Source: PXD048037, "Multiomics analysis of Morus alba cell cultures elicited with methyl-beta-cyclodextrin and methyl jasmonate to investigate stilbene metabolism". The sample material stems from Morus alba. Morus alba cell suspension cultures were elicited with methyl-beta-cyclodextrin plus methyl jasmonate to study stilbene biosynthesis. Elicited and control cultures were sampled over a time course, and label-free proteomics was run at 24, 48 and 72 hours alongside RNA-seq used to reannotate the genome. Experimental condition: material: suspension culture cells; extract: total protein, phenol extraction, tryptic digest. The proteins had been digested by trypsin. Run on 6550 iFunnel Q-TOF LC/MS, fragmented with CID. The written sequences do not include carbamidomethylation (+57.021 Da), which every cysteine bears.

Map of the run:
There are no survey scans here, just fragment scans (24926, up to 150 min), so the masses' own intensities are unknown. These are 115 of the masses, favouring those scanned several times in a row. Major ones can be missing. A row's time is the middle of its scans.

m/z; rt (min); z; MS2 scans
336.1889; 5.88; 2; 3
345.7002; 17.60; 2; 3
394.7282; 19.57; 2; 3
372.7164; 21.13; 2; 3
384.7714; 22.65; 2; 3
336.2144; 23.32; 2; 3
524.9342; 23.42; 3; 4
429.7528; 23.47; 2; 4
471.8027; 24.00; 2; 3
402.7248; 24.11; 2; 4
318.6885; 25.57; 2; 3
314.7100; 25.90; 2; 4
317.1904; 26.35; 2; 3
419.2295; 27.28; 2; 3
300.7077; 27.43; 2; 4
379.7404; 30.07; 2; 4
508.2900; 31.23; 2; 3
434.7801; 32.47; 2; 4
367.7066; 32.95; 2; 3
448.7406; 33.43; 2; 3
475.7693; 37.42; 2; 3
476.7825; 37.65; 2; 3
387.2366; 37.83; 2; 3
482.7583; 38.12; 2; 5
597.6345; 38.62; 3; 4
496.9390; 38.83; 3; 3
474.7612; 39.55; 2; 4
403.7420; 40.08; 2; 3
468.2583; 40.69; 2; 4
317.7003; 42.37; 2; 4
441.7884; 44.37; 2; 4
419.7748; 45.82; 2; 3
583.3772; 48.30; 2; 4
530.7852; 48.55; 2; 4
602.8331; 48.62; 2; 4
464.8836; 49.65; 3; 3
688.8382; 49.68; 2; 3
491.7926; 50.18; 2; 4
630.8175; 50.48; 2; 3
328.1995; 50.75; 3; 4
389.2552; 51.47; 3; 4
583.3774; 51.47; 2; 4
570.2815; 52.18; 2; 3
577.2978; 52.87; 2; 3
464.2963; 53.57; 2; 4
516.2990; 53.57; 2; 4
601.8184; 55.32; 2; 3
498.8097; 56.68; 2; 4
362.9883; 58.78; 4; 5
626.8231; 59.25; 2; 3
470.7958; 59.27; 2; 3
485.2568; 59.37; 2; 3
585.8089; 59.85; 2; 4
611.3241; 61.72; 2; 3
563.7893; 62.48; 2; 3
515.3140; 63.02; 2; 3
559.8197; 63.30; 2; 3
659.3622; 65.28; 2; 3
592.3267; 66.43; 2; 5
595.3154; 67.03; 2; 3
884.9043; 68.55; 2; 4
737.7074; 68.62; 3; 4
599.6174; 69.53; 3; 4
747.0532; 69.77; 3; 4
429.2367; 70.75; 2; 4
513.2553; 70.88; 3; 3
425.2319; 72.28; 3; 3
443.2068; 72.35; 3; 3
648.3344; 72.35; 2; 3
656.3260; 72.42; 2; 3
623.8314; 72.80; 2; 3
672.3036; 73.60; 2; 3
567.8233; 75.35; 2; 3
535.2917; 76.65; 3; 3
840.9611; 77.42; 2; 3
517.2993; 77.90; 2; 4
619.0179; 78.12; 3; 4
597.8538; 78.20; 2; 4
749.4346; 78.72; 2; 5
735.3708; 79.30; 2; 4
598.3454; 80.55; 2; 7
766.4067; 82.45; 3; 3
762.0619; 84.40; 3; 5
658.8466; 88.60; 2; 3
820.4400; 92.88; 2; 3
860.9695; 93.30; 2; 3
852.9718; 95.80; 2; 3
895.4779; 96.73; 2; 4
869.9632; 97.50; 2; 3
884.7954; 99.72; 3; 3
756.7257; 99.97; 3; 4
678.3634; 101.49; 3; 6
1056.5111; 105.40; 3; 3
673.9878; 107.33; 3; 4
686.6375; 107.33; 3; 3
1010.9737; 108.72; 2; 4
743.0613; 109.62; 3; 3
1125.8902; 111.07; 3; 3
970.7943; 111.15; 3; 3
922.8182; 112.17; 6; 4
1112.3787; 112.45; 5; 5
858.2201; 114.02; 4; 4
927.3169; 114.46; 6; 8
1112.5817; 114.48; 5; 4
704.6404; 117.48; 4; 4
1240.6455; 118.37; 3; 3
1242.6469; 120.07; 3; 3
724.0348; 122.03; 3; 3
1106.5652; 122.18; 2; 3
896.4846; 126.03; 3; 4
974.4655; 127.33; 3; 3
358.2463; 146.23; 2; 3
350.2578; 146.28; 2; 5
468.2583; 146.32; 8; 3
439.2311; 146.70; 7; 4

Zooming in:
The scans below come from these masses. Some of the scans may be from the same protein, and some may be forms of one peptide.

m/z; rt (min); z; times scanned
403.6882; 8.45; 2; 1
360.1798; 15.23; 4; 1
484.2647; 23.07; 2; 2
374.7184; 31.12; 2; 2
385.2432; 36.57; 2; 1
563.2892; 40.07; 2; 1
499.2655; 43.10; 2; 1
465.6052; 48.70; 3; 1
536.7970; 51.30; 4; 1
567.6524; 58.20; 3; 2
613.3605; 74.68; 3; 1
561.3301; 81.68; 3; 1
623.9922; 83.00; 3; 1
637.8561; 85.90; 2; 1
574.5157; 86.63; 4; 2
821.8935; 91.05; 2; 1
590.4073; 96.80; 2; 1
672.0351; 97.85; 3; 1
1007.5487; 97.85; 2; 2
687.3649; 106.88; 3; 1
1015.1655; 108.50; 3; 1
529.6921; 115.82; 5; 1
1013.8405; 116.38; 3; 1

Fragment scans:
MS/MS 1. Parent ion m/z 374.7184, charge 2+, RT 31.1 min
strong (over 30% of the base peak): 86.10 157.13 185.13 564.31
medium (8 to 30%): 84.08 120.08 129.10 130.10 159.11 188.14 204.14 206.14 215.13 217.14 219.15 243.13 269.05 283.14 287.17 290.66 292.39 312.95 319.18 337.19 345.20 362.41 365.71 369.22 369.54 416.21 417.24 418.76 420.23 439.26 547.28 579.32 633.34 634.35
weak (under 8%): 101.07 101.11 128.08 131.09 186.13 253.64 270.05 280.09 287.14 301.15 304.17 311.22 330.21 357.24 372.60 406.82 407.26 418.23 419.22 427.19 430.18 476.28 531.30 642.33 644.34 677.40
What each peak is: no assignments
Candidates: none found

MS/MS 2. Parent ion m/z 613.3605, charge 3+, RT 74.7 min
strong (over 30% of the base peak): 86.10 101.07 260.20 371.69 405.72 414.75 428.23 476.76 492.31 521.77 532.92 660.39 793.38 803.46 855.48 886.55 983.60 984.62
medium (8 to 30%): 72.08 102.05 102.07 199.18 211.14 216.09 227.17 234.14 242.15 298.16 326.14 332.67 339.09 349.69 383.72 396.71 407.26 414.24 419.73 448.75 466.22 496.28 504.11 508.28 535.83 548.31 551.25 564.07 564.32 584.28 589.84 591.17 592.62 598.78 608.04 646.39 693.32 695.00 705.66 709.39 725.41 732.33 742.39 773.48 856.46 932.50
What each peak is:
- y2 +LK, 260.20
- y6, 660.39
- y7 +I, 773.48
- y8 +L, 886.55
- y9 +P, 983.60
- y9^2, 492.31
- b6, 742.39
- b6^2, 371.69
- b7 +L, 855.48
- b7^2, 428.23
- b8^2 +P, 476.76
- b10^2 +LI, 589.84
- b11^2 +L, 646.39
- b4-H2O^2, 234.14
- b7-NH3^2, 419.73
- imm(L/I), 86.10
- imm(E), 102.05
Candidates:
- RKAEQELPLILSAELK 90%
Protein: VOC domain-containing protein (L484_015849, W9RDZ4, Morus notabilis)

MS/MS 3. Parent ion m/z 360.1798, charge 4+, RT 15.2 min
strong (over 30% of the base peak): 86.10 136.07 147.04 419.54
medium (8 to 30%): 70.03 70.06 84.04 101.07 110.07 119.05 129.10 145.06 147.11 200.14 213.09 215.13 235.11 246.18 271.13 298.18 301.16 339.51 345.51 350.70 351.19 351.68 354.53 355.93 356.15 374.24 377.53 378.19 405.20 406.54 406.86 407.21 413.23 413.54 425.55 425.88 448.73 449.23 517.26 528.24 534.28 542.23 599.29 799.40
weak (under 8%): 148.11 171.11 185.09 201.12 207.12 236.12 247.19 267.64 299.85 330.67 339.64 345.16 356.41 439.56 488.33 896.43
What each peak is:
- y3 +HTR, 413.23
- y3^2, 207.12
- y7, 799.40
- y8^2 +P, 448.73
- y9^2 +H, 517.26
- y10^3 +P, 377.53
- y11^3 +S, 406.54
- y12^3 +G, 425.55
- b5, 542.23
- b8^2 +PAV, 405.20
- imm(P), 70.06
- imm(H), 110.07
- imm(Y), 136.07
- y8^2 M+1, 449.23
Candidates:
- YGSPHPAVTDHTR 99%
Protein: mitochondrial processing peptidase (L484_021009, W9QID6, Morus notabilis)

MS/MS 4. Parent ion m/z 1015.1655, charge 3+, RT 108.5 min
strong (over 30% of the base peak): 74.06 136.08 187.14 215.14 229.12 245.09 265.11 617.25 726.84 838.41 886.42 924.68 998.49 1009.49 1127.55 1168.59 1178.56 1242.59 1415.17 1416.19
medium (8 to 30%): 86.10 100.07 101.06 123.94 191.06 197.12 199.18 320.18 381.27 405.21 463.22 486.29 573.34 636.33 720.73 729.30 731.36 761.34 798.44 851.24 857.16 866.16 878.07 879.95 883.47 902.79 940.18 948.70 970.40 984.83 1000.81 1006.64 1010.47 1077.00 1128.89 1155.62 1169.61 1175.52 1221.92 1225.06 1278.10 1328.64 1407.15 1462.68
What each peak is:
- y5, 573.34
- y7 +FY, 883.47
- y8 +D, 998.49
- y10 +GI, 1168.59
- y18^2, 1077.00
- y19^2 +T, 1127.55
- y25^2, 1415.17
- b2 +TL, 215.14
- b2-H2O, 197.12
- a1, 74.06
- a2, 187.14
- precursor-NH3^3, 1009.49
- int LYEG, 463.22
- imm(L/I), 86.10
- imm(Y), 136.08
Candidates:
- TLSSTAQTTIEIDSLYEGIDFYSPITR with a sodium ion in place of a proton (+21.982 Da) (unlocalised) 40%
Protein: a variant or close relative of Heat shock 70 kDa protein 4 (L484_026327, W9R5Z5, Morus notabilis), if the peptide is right

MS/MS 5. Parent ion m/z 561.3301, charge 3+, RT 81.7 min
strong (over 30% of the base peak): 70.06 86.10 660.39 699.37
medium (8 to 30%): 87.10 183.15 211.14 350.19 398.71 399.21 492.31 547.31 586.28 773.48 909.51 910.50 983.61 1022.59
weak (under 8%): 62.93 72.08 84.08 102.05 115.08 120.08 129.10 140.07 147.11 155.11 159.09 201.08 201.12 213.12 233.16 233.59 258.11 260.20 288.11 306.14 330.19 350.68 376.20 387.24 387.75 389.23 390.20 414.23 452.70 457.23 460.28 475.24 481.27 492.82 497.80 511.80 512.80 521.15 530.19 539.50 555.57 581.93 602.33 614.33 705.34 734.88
Compared with scan 2, the neutral mass is about 156.09 Da lighter. Recurring here: that scan's y2, y6, y7, y9 and y9^2. Moved by the same mass, divided by the ion's charge: scan 2's b7^2 to 350.19 (b6^2 here), b8^2 to 398.71 (b7^2 here), b10^2 to 511.80 (b9^2 here).
What each peak is:
- y1 +K, 147.11
- y2 +L, 260.20
- y3 +E, 389.23
- y4 +A, 460.28
- y5 +S, 547.31
- y6 +L, 660.39
- y7 +I, 773.48
- y7^2, 387.24
- y9 +PL, 983.61
- y9^2, 492.31
- b4, 457.23
- b5 +E, 586.28
- b6 +L, 699.37
- b6^2, 350.19
- b7^2 +P, 398.71
- b8 +L, 909.51
- b9 +I, 1022.59
- b9^2, 511.80
- y1-H2O, 129.10
- b7-NH3^2, 390.20
- int EQ, 258.11
- imm(P), 70.06
- imm(K-NH3), 84.08
- imm(L/I), 86.10
- imm(L/I) M+1, 87.10
Candidates:
- KAEQELPLILSAELK 99%
Protein: VOC domain-containing protein (L484_015849, W9RDZ4, Morus notabilis)

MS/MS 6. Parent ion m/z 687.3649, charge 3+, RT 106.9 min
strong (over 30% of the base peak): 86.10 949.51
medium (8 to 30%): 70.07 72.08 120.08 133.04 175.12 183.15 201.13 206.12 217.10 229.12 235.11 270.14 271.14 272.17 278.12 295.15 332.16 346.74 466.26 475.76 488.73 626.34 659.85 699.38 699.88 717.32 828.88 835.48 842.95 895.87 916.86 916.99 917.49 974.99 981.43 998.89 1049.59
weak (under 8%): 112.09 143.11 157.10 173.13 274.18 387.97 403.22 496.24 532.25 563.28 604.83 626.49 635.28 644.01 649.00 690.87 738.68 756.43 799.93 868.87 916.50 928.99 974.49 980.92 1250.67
What each peak is:
- y1 +R, 175.12
- y3^2 +HV, 206.12
- y7, 835.48
- y8 +N, 949.51
- y11 +TTV, 1250.67
- y12^2 +F, 699.38
- y15^2 +SSI, 842.95
- y16^2 +F, 916.50
- b2 +ID, 229.12
- y8-H2O^2, 466.26
- y12-NH3^2, 690.87
- b5-H2O, 532.25
- a2, 201.13
- int FS-H2O, 217.10
- int FS, 235.11
- imm(P), 70.07
- imm(V), 72.08
- imm(L/I), 86.10
- imm(R-NH3), 112.09
- imm(F), 120.08
- y12^2 M+1, 699.88
Candidates:
- IDFSSIFTTVNPIVDHVR 90%
Protein: histidinol dehydrogenase (L484_025932, W9RFM1, Morus notabilis)

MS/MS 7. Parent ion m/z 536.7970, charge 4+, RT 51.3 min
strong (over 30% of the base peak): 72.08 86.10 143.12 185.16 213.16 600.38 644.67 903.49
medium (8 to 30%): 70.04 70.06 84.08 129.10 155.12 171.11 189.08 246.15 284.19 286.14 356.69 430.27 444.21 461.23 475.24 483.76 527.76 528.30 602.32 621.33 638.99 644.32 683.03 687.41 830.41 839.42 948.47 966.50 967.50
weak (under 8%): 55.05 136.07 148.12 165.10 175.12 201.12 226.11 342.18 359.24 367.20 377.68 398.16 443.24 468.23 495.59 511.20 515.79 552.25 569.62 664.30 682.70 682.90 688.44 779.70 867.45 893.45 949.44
What each peak is:
- y15^3, 569.62
- y18^3 +AGP, 644.67
- b2 +VI, 213.16
- b3 +A, 284.19
- b10, 966.50
- b10^2, 483.76
- y4-H2O, 444.21
- y8-H2O, 948.47
- y8-NH3, 949.44
- y16-H2O^2, 893.45
- b10-NH3^2, 475.24
- a2, 185.16
- int AGP, 226.11
- int PMI, 342.18
- imm(P), 70.06
- imm(V), 72.08
- imm(L/I), 86.10
- imm(Y), 136.07
Candidates:
- VIAGPGDKPMIVVNYKGEEK 60%
Protein: Heat shock 70 kDa protein 4 (L484_026327, W9R5Z5, Morus notabilis), if the peptide is right

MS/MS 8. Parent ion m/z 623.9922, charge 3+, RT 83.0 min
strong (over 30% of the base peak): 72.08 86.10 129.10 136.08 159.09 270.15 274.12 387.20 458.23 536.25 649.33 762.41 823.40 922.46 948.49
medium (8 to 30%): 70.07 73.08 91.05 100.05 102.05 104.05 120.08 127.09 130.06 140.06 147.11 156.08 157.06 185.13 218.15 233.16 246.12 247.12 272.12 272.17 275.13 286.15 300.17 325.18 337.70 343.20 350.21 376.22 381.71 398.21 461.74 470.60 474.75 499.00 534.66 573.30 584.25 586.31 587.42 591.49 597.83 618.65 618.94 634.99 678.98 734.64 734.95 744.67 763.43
What each peak is:
- y1 +K, 147.11
- y4 +SAA, 376.22
- y5 +C, 536.25
- y6 +I, 649.33
- y6^2, 325.18
- y7 +L, 762.41
- y7^2, 381.71
- y8 +W, 948.49
- y8^2, 474.75
- b3 +VKD, 343.20
- b7, 823.40
- b8 +V, 922.46
- b8^2, 461.74
- y1-H2O, 129.10
- int WL-CO, 272.17
- int VW, 286.15
- int WL, 300.17
- imm(P), 70.07
- imm(V), 72.08
- imm(L/I), 86.10
- imm(Y), 136.08
- imm(W), 159.09
- imm(V) M+1, 73.08
Candidates:
- VKDPYGYVWLICSAAK 99%
Protein: VOC domain-containing protein (L484_015849, W9RDZ4, Morus notabilis)

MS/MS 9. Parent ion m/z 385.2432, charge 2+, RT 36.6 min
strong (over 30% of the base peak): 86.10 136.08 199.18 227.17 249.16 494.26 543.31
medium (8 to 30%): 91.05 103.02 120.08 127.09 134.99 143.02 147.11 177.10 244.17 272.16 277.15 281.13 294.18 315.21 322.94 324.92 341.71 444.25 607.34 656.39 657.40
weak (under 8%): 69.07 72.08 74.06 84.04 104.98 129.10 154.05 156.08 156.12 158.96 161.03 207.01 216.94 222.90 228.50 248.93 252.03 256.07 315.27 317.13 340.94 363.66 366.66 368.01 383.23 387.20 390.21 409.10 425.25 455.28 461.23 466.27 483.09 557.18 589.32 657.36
What each peak is:
- y1 +K, 147.11
- y2 +P, 244.17
- y3 +A, 315.21
- y4 +E, 444.25
- y5 +V, 543.31
- y5^2, 272.16
- y6 +L, 656.39
- b2 +LL, 227.17
- b4 +VE, 455.28
- y1-H2O, 129.10
- a2, 199.18
- imm(V), 72.08
- imm(E-H2O), 84.04
- imm(L/I), 86.10
Candidates:
- LLVEAPK 99%
Protein: VOC domain-containing protein (L484_015849, W9RDZ4, Morus notabilis)

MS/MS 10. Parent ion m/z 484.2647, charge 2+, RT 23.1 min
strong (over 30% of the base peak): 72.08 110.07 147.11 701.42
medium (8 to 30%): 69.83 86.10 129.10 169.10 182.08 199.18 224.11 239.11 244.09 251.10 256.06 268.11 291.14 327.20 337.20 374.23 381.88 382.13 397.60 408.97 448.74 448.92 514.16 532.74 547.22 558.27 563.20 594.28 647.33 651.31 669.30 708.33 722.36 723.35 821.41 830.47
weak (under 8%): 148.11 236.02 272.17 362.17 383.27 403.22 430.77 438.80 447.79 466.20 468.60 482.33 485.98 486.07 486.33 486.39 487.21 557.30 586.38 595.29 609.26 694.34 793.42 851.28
What each peak is:
- y1 +K, 147.11
- y4 +GAV, 374.23
- y6 +IV, 586.38
- y7 +D, 701.42
- y8 +E, 830.47
- b3 +HED, 382.13
- b5 +IV, 594.28
- b6 +G, 651.31
- b7 +A, 722.36
- b8 +V, 821.41
- y1-H2O, 129.10
- b4-H2O^2, 239.11
- a8, 793.42
- imm(V), 72.08
- imm(L/I), 86.10
- imm(H), 110.07
- y1 M+1, 148.11
Candidates:
- HEDIVGAVK 99%
Protein: mitochondrial processing peptidase (L484_021009, W9QID6, Morus notabilis)

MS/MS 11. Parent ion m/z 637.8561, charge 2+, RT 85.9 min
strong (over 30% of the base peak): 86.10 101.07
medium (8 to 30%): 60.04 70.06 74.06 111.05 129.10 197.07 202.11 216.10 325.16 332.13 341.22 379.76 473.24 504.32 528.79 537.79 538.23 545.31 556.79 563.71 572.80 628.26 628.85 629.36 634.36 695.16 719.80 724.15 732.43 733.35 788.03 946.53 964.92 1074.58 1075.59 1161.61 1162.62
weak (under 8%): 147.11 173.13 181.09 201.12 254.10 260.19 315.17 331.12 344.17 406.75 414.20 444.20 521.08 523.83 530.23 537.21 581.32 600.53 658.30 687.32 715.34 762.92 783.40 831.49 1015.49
What each peak is:
- y2 +LK, 260.19
- y4 +ML, 504.32
- y6 +VE, 732.43
- y7 +V, 831.49
- y8 +D, 946.53
- y9 +Q, 1074.58
- y9^2, 537.79
- y10 +S, 1161.61
- y10^2, 581.32
- b2 +IS, 201.12
- y9-H2O^2, 528.79
- y10-NH3^2, 572.80
- a2, 173.13
- precursor-H2O^2, 628.85
- int VEML, 473.24
- imm(L/I), 86.10
- imm(Q), 101.07
- y9 M+1, 1075.59
Candidates:
- ISQDVVEMLLK 99%
Protein: V-type proton ATPase subunit G (L484_024398, W9RX78, Morus notabilis)

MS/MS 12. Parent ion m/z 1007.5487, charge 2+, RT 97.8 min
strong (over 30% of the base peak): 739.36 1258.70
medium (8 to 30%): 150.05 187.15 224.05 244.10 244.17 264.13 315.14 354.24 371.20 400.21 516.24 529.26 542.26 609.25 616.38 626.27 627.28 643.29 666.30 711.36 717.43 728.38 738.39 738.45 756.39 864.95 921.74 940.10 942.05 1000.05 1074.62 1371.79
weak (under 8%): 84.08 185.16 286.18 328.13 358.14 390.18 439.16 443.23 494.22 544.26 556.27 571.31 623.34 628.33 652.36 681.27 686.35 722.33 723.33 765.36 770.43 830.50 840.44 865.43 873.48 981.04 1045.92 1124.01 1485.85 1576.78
What each peak is:
- y5, 616.38
- y7 +LT, 830.50
- y9 +PF, 1074.62
- y11 +PS, 1258.70
- y12 +L, 1371.79
- y13 +N, 1485.85
- y15^2 +NE, 864.95
- b3 +TLA, 286.18
- b5 +NE, 529.26
- b6 +N, 643.29
- b7 +L, 756.39
- b6-NH3, 626.27
- b7-H2O, 738.39
- b7-NH3, 739.36
- a2, 187.15
- int NE, 244.10
Candidates:
- TLANENLPSPFLTLDQLK 90%
Protein: Peroxidase (L484_018475, W9SE23, Morus notabilis)

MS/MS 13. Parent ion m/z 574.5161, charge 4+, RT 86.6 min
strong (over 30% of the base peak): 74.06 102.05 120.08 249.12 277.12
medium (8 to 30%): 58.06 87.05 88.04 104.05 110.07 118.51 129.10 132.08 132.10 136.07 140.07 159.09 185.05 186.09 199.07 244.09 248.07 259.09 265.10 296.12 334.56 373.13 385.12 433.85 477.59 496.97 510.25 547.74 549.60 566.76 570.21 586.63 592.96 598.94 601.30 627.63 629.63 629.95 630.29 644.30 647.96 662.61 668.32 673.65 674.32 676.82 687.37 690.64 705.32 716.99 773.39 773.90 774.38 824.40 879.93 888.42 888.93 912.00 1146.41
What each peak is: no assignments
Candidates: no peptide assigned

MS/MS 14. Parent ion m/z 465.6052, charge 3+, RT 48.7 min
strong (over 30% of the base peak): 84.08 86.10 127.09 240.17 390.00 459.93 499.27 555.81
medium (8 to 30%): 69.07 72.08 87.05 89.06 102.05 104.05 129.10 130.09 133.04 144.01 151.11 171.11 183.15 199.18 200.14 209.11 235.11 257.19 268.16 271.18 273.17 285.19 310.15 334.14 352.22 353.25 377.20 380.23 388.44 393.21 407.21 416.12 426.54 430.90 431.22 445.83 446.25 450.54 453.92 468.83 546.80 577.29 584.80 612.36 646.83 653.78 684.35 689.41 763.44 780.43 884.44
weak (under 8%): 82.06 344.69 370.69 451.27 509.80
What each peak is:
- y3 +TEK, 377.20
- y7^2, 407.21
- y8 +A, 884.44
- y9^2 +L, 499.27
- y10^2 +I, 555.81
- b2 +K[Carbamyl]L, 285.19
- b9^2, 509.80
- y1-H2O, 129.10
- y10-H2O^2, 546.80
- b2-NH3, 268.16
- a2, 257.19
- precursor-NH3^3, 459.93
- imm(K-NH3), 84.08
- imm(L/I), 86.10
Candidates:
- K[Carbamyl]LILAHDIATEK 90%
Protein: Pyruvate dehydrogenase E1 component subunit alpha (L484_027852, W9RNK6, Morus notabilis)

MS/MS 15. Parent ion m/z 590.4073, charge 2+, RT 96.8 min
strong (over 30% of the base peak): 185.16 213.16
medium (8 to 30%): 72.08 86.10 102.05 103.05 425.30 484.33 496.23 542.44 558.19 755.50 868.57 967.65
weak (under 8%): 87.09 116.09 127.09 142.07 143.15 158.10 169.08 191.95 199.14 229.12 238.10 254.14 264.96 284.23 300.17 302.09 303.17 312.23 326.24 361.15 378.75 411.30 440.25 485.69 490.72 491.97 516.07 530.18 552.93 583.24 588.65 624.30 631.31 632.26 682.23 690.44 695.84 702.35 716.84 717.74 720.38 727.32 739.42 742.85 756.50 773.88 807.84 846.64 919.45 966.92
What each peak is:
- y7, 755.50
- y8 +L, 868.57
- y9 +V, 967.65
- y9^2, 484.33
- b2 +IV, 213.16
- b3 +V, 312.23
- b4 +L, 425.30
- a2, 185.16
- int IALI, 411.30
- imm(V), 72.08
- imm(L/I), 86.10
Candidates:
- IVVLPTIALIK 85%
Protein: Thioredoxin domain-containing protein 9-like protein (L484_011499, W9RH59, Morus notabilis)

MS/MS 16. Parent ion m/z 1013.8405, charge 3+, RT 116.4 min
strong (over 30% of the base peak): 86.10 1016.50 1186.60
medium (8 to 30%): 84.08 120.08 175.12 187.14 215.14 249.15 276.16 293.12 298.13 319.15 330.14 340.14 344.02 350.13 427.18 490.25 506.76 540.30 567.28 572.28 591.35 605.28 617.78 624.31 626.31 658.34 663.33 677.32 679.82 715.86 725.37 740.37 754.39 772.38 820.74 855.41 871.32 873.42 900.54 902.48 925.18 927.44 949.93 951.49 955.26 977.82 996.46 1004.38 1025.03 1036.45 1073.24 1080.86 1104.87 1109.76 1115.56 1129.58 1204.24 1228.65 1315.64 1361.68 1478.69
What each peak is:
- y1 +R, 175.12
- y5, 591.35
- y8 +DFY, 1016.50
- y9 +I, 1129.58
- y10 +G, 1186.60
- y11 +E, 1315.64
- y11^2, 658.34
- b2 +TL, 215.14
- b5 +SST, 490.25
- b13, 1361.68
- b8-H2O, 772.38
- b9-H2O, 873.42
- b11-H2O, 1115.56
- b12-H2O, 1228.65
- a2, 187.14
- int YEG, 350.13
- imm(L/I), 86.10
- imm(F), 120.08
Candidates:
- TLSSTAQTTIEIDSLYEGIDFYTTITR 90%
Protein: Heat shock 70 kDa protein 4 (L484_026327, W9R5Z5, Morus notabilis)

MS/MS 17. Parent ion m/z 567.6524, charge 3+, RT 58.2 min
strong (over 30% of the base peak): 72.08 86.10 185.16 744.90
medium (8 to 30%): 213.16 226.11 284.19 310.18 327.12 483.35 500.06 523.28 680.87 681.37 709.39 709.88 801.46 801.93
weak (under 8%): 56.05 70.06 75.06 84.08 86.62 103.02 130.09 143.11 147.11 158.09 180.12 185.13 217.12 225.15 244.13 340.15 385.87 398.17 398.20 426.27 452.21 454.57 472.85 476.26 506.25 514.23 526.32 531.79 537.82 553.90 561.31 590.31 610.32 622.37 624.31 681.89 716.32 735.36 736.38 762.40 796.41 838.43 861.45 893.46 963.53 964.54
What each peak is:
- y2 +YK, 310.18
- y4 +VN, 523.28
- y5 +V, 622.37
- y8 +PMI, 963.53
- y12^2, 680.87
- y13^2 +G, 709.39
- y14^2 +A, 744.90
- b2 +VI, 213.16
- b3 +A, 284.19
- b7, 610.32
- y1-NH3, 130.09
- y14-NH3^2, 736.38
- b11-NH3^2, 531.79
- a2, 185.16
- int IA, 185.13
- int DK, 244.13
- int PGDK, 398.20
- int IVVN, 426.27
- imm(P), 70.06
- imm(V), 72.08
- imm(K-NH3), 84.08
- imm(L/I), 86.10
- y12^2 M+1, 681.37
Candidates:
- VIAGPGDKPMIVVNYK 99%
Protein: Heat shock 70 kDa protein 4 (L484_026327, W9R5Z5, Morus notabilis)

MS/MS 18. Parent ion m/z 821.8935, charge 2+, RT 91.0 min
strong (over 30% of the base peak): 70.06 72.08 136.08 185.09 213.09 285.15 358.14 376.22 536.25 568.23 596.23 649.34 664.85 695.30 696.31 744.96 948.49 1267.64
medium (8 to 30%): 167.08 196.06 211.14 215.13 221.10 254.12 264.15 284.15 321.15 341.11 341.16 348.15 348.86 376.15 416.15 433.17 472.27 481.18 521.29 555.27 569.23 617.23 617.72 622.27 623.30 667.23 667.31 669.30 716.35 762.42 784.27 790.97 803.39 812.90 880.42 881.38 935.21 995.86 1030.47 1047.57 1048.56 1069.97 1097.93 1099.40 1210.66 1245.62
Relative to scan 8, this peptide measures about 227.18 Da lighter. Recurring here: that scan's y4, y5, y6, y7 and y8.
What each peak is:
- y4, 376.22
- y5 +C, 536.25
- y6 +I, 649.34
- y7 +L, 762.42
- y8 +W, 948.49
- y9 +V, 1047.57
- y11 +GY, 1267.64
- b2 +DP, 213.09
- b3 +Y, 376.15
- b4 +G, 433.17
- b5 +Y, 596.23
- b6 +V, 695.30
- b7 +W, 881.38
- b3-H2O, 358.14
- a2, 185.09
- a5, 568.23
- a6, 667.31
- precursor-H2O^2, 812.90
- imm(P), 70.06
- imm(V), 72.08
- imm(Y), 136.08
Candidates:
- DPYGYVWLICSAAK 90%
Protein: VOC domain-containing protein (L484_015849, W9RDZ4, Morus notabilis)

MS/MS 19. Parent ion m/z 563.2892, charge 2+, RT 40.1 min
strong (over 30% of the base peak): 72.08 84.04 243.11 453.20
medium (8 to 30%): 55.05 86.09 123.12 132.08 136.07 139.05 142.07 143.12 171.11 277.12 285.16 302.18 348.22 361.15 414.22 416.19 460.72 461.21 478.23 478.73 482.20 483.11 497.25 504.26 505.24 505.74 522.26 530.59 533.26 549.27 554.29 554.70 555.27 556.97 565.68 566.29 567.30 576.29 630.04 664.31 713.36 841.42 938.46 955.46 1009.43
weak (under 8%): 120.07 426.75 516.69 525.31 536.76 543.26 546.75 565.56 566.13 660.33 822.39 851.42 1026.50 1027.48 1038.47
What each peak is:
- y3 +YDR, 453.20
- y4 +I, 566.29
- y5 +F, 713.36
- y6 +Q, 841.42
- y7 +N, 955.46
- y7^2, 478.23
- y8 +A, 1026.50
- b2 +VA, 171.11
- b3 +N, 285.16
- y4-NH3, 549.27
- y8-NH3^2, 505.24
- b5-NH3, 543.26
- a2, 143.12
- precursor-H2O^2, 554.29
- int NQ, 243.11
- imm(V), 72.08
- imm(L/I), 86.09
- imm(Y), 136.07
- y8-NH3^2 M+1, 505.74
Candidates:
- VANQFIYDR 99%
Protein: mitochondrial processing peptidase (L484_021009, W9QID6, Morus notabilis)

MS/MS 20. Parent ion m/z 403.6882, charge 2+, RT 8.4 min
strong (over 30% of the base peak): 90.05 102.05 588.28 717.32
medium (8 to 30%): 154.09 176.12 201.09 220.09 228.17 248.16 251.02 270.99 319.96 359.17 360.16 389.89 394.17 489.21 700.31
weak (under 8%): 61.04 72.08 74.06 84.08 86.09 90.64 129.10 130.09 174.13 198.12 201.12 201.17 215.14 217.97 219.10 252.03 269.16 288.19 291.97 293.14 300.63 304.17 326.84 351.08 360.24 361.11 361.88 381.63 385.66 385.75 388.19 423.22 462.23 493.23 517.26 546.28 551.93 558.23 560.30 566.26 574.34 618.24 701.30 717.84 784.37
What each peak is:
- y1 +A, 90.05
- y2 +E, 219.10
- b3 +KCA, 360.16
- b4 +E, 489.21
- b5 +V, 588.28
- b6 +E, 717.32
- b6^2, 359.17
- y2-H2O, 201.09
- imm(V), 72.08
- imm(E), 102.05
Candidates:
- KCAEVEA 85%
Protein: VOC domain-containing protein (L484_015849, W9RDZ4, Morus notabilis)

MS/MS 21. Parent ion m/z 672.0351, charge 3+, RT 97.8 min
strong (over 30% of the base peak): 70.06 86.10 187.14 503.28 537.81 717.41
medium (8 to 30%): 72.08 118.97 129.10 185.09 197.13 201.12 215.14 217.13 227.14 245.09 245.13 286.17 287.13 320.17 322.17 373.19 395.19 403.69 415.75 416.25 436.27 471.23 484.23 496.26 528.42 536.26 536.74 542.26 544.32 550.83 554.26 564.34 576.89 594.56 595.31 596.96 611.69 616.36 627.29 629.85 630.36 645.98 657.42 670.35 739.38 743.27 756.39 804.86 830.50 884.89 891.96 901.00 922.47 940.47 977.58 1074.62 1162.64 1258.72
Same neutral mass as scan 12, in a different charge state and at about the same time. The peaks in common include scan 12's b3, b7, y7, y9 and y11.
What each peak is:
- y4, 503.28
- y5 +L, 616.36
- y6 +T, 717.41
- y7 +L, 830.50
- y7^2, 415.75
- y8 +F, 977.58
- y9 +P, 1074.62
- y9^2, 537.81
- y11 +PS, 1258.72
- y11^2, 629.85
- b2 +TL, 215.14
- b3 +A, 286.17
- b7, 756.39
- b9 +PS, 940.47
- y1-H2O, 129.10
- y16-NH3^2, 891.96
- b2-H2O, 197.13
- b9-H2O, 922.47
- a2, 187.14
- int PS, 185.09
- int PF-CO, 217.13
- int PF, 245.13
- imm(P), 70.06
- imm(L/I), 86.10
Candidates:
- TLANENLPSPFLTLDQLK 99%
Protein: Peroxidase (L484_018475, W9SE23, Morus notabilis)

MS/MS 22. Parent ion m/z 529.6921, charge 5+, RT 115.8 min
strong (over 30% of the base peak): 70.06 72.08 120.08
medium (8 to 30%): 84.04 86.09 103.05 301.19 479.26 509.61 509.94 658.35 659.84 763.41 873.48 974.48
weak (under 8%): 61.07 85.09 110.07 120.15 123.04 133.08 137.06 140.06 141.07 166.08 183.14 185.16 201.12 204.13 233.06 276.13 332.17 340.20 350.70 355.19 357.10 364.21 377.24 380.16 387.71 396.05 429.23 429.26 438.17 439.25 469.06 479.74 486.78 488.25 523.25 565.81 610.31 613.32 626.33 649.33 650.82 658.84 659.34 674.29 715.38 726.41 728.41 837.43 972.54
What each peak is: no assignments
Candidates: no confident match

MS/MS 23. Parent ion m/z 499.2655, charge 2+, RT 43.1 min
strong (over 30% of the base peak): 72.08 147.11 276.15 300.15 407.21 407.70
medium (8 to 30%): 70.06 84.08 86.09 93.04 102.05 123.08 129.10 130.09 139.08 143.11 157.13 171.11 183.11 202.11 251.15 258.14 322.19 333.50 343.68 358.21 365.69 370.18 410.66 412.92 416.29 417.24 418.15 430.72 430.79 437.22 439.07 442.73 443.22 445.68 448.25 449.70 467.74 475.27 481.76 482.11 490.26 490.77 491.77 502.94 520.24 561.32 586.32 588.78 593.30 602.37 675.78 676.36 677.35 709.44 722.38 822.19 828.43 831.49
What each peak is:
- y2 +EK, 276.15
- y4 +AT, 448.25
- y5 +I, 561.32
- y6 +D, 676.36
- y7^2 +H, 407.21
- y8^2 +A, 442.73
- b3 +LAH, 322.19
- b4 +D, 437.22
- b7 +IAT, 722.38
- y2-H2O, 258.14
- a2, 157.13
- precursor-H2O^2, 490.26
- imm(K-NH3), 84.08
- imm(L/I), 86.09
Candidates:
- LAHDIATEK 90%
Protein: Pyruvate dehydrogenase E1 component subunit alpha (L484_027852, W9RNK6, Morus notabilis)

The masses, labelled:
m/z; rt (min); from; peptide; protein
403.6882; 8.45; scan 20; KCAEVEA; VOC domain-containing protein (W9RDZ4)
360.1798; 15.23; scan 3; YGSPHPAVTDHTR; mitochondrial processing peptidase (W9QID6)
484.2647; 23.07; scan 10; HEDIVGAVK; mitochondrial processing peptidase (W9QID6)
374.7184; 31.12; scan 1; unknown; -
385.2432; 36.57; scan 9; LLVEAPK; VOC domain-containing protein (W9RDZ4)
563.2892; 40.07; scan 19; VANQFIYDR; mitochondrial processing peptidase (W9QID6)
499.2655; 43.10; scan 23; LAHDIATEK; Pyruvate dehydrogenase E1 component subunit alpha (W9RNK6)
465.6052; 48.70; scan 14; K[Carbamyl]LILAHDIATEK; Pyruvate dehydrogenase E1 component subunit alpha (W9RNK6)
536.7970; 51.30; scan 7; VIAGPGDKPMIVVNYKGEEK (uncertain); Heat shock 70 kDa protein 4 (W9R5Z5), if the peptide is right
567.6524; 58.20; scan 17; VIAGPGDKPMIVVNYK; Heat shock 70 kDa protein 4 (W9R5Z5)
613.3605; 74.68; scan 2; RKAEQELPLILSAELK; VOC domain-containing protein (W9RDZ4)
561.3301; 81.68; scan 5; KAEQELPLILSAELK; VOC domain-containing protein (W9RDZ4)
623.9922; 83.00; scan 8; VKDPYGYVWLICSAAK; VOC domain-containing protein (W9RDZ4)
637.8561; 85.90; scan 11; ISQDVVEMLLK; V-type proton ATPase subunit G (W9RX78)
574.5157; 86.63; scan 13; unknown; -
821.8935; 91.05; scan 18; DPYGYVWLICSAAK; VOC domain-containing protein (W9RDZ4)
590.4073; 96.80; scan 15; IVVLPTIALIK; Thioredoxin domain-containing protein 9-like protein (W9RH59)
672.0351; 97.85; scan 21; TLANENLPSPFLTLDQLK; Peroxidase (W9SE23)
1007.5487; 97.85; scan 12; TLANENLPSPFLTLDQLK; Peroxidase (W9SE23)
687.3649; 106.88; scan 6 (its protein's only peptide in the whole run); IDFSSIFTTVNPIVDHVR; histidinol dehydrogenase (W9RFM1) (rests on one peptide)
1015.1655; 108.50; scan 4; TLSSTAQTTIEIDSLYEGIDFYSPITR + a sodium ion in place of a proton (+21.982 Da) (site open) (only a guess); a variant or close relative of Heat shock 70 kDa protein 4 (W9R5Z5), if the peptide is right
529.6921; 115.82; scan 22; unknown; -
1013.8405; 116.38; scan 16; TLSSTAQTTIEIDSLYEGIDFYTTITR; Heat shock 70 kDa protein 4 (W9R5Z5)

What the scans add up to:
- Scans 2, 5, 8, 9, 18 and 20: 6 peptides of VOC domain-containing protein (L484_015849, W9RDZ4, Morus notabilis). These scans cover residues 27-33, 58-73 and 142-164 of its 164 residues.
- Scans 3, 10 and 19: 3 peptides of mitochondrial processing peptidase (L484_021009, W9QID6, Morus notabilis). These scans cover residues 81-93, 292-300 and 498-506 of its 534 residues.
- Scans 14 and 23: 2 peptides of Pyruvate dehydrogenase E1 component subunit alpha (L484_027852, W9RNK6, Morus notabilis). These scans cover residues 256-267 of its 324 residues.
- Scans 16 and 17: 2 peptides of Heat shock 70 kDa protein 4 (L484_026327, W9R5Z5, Morus notabilis). These scans cover residues 97-112 and 279-305 of its 651 residues. Scans 4 and 7 may belong here too.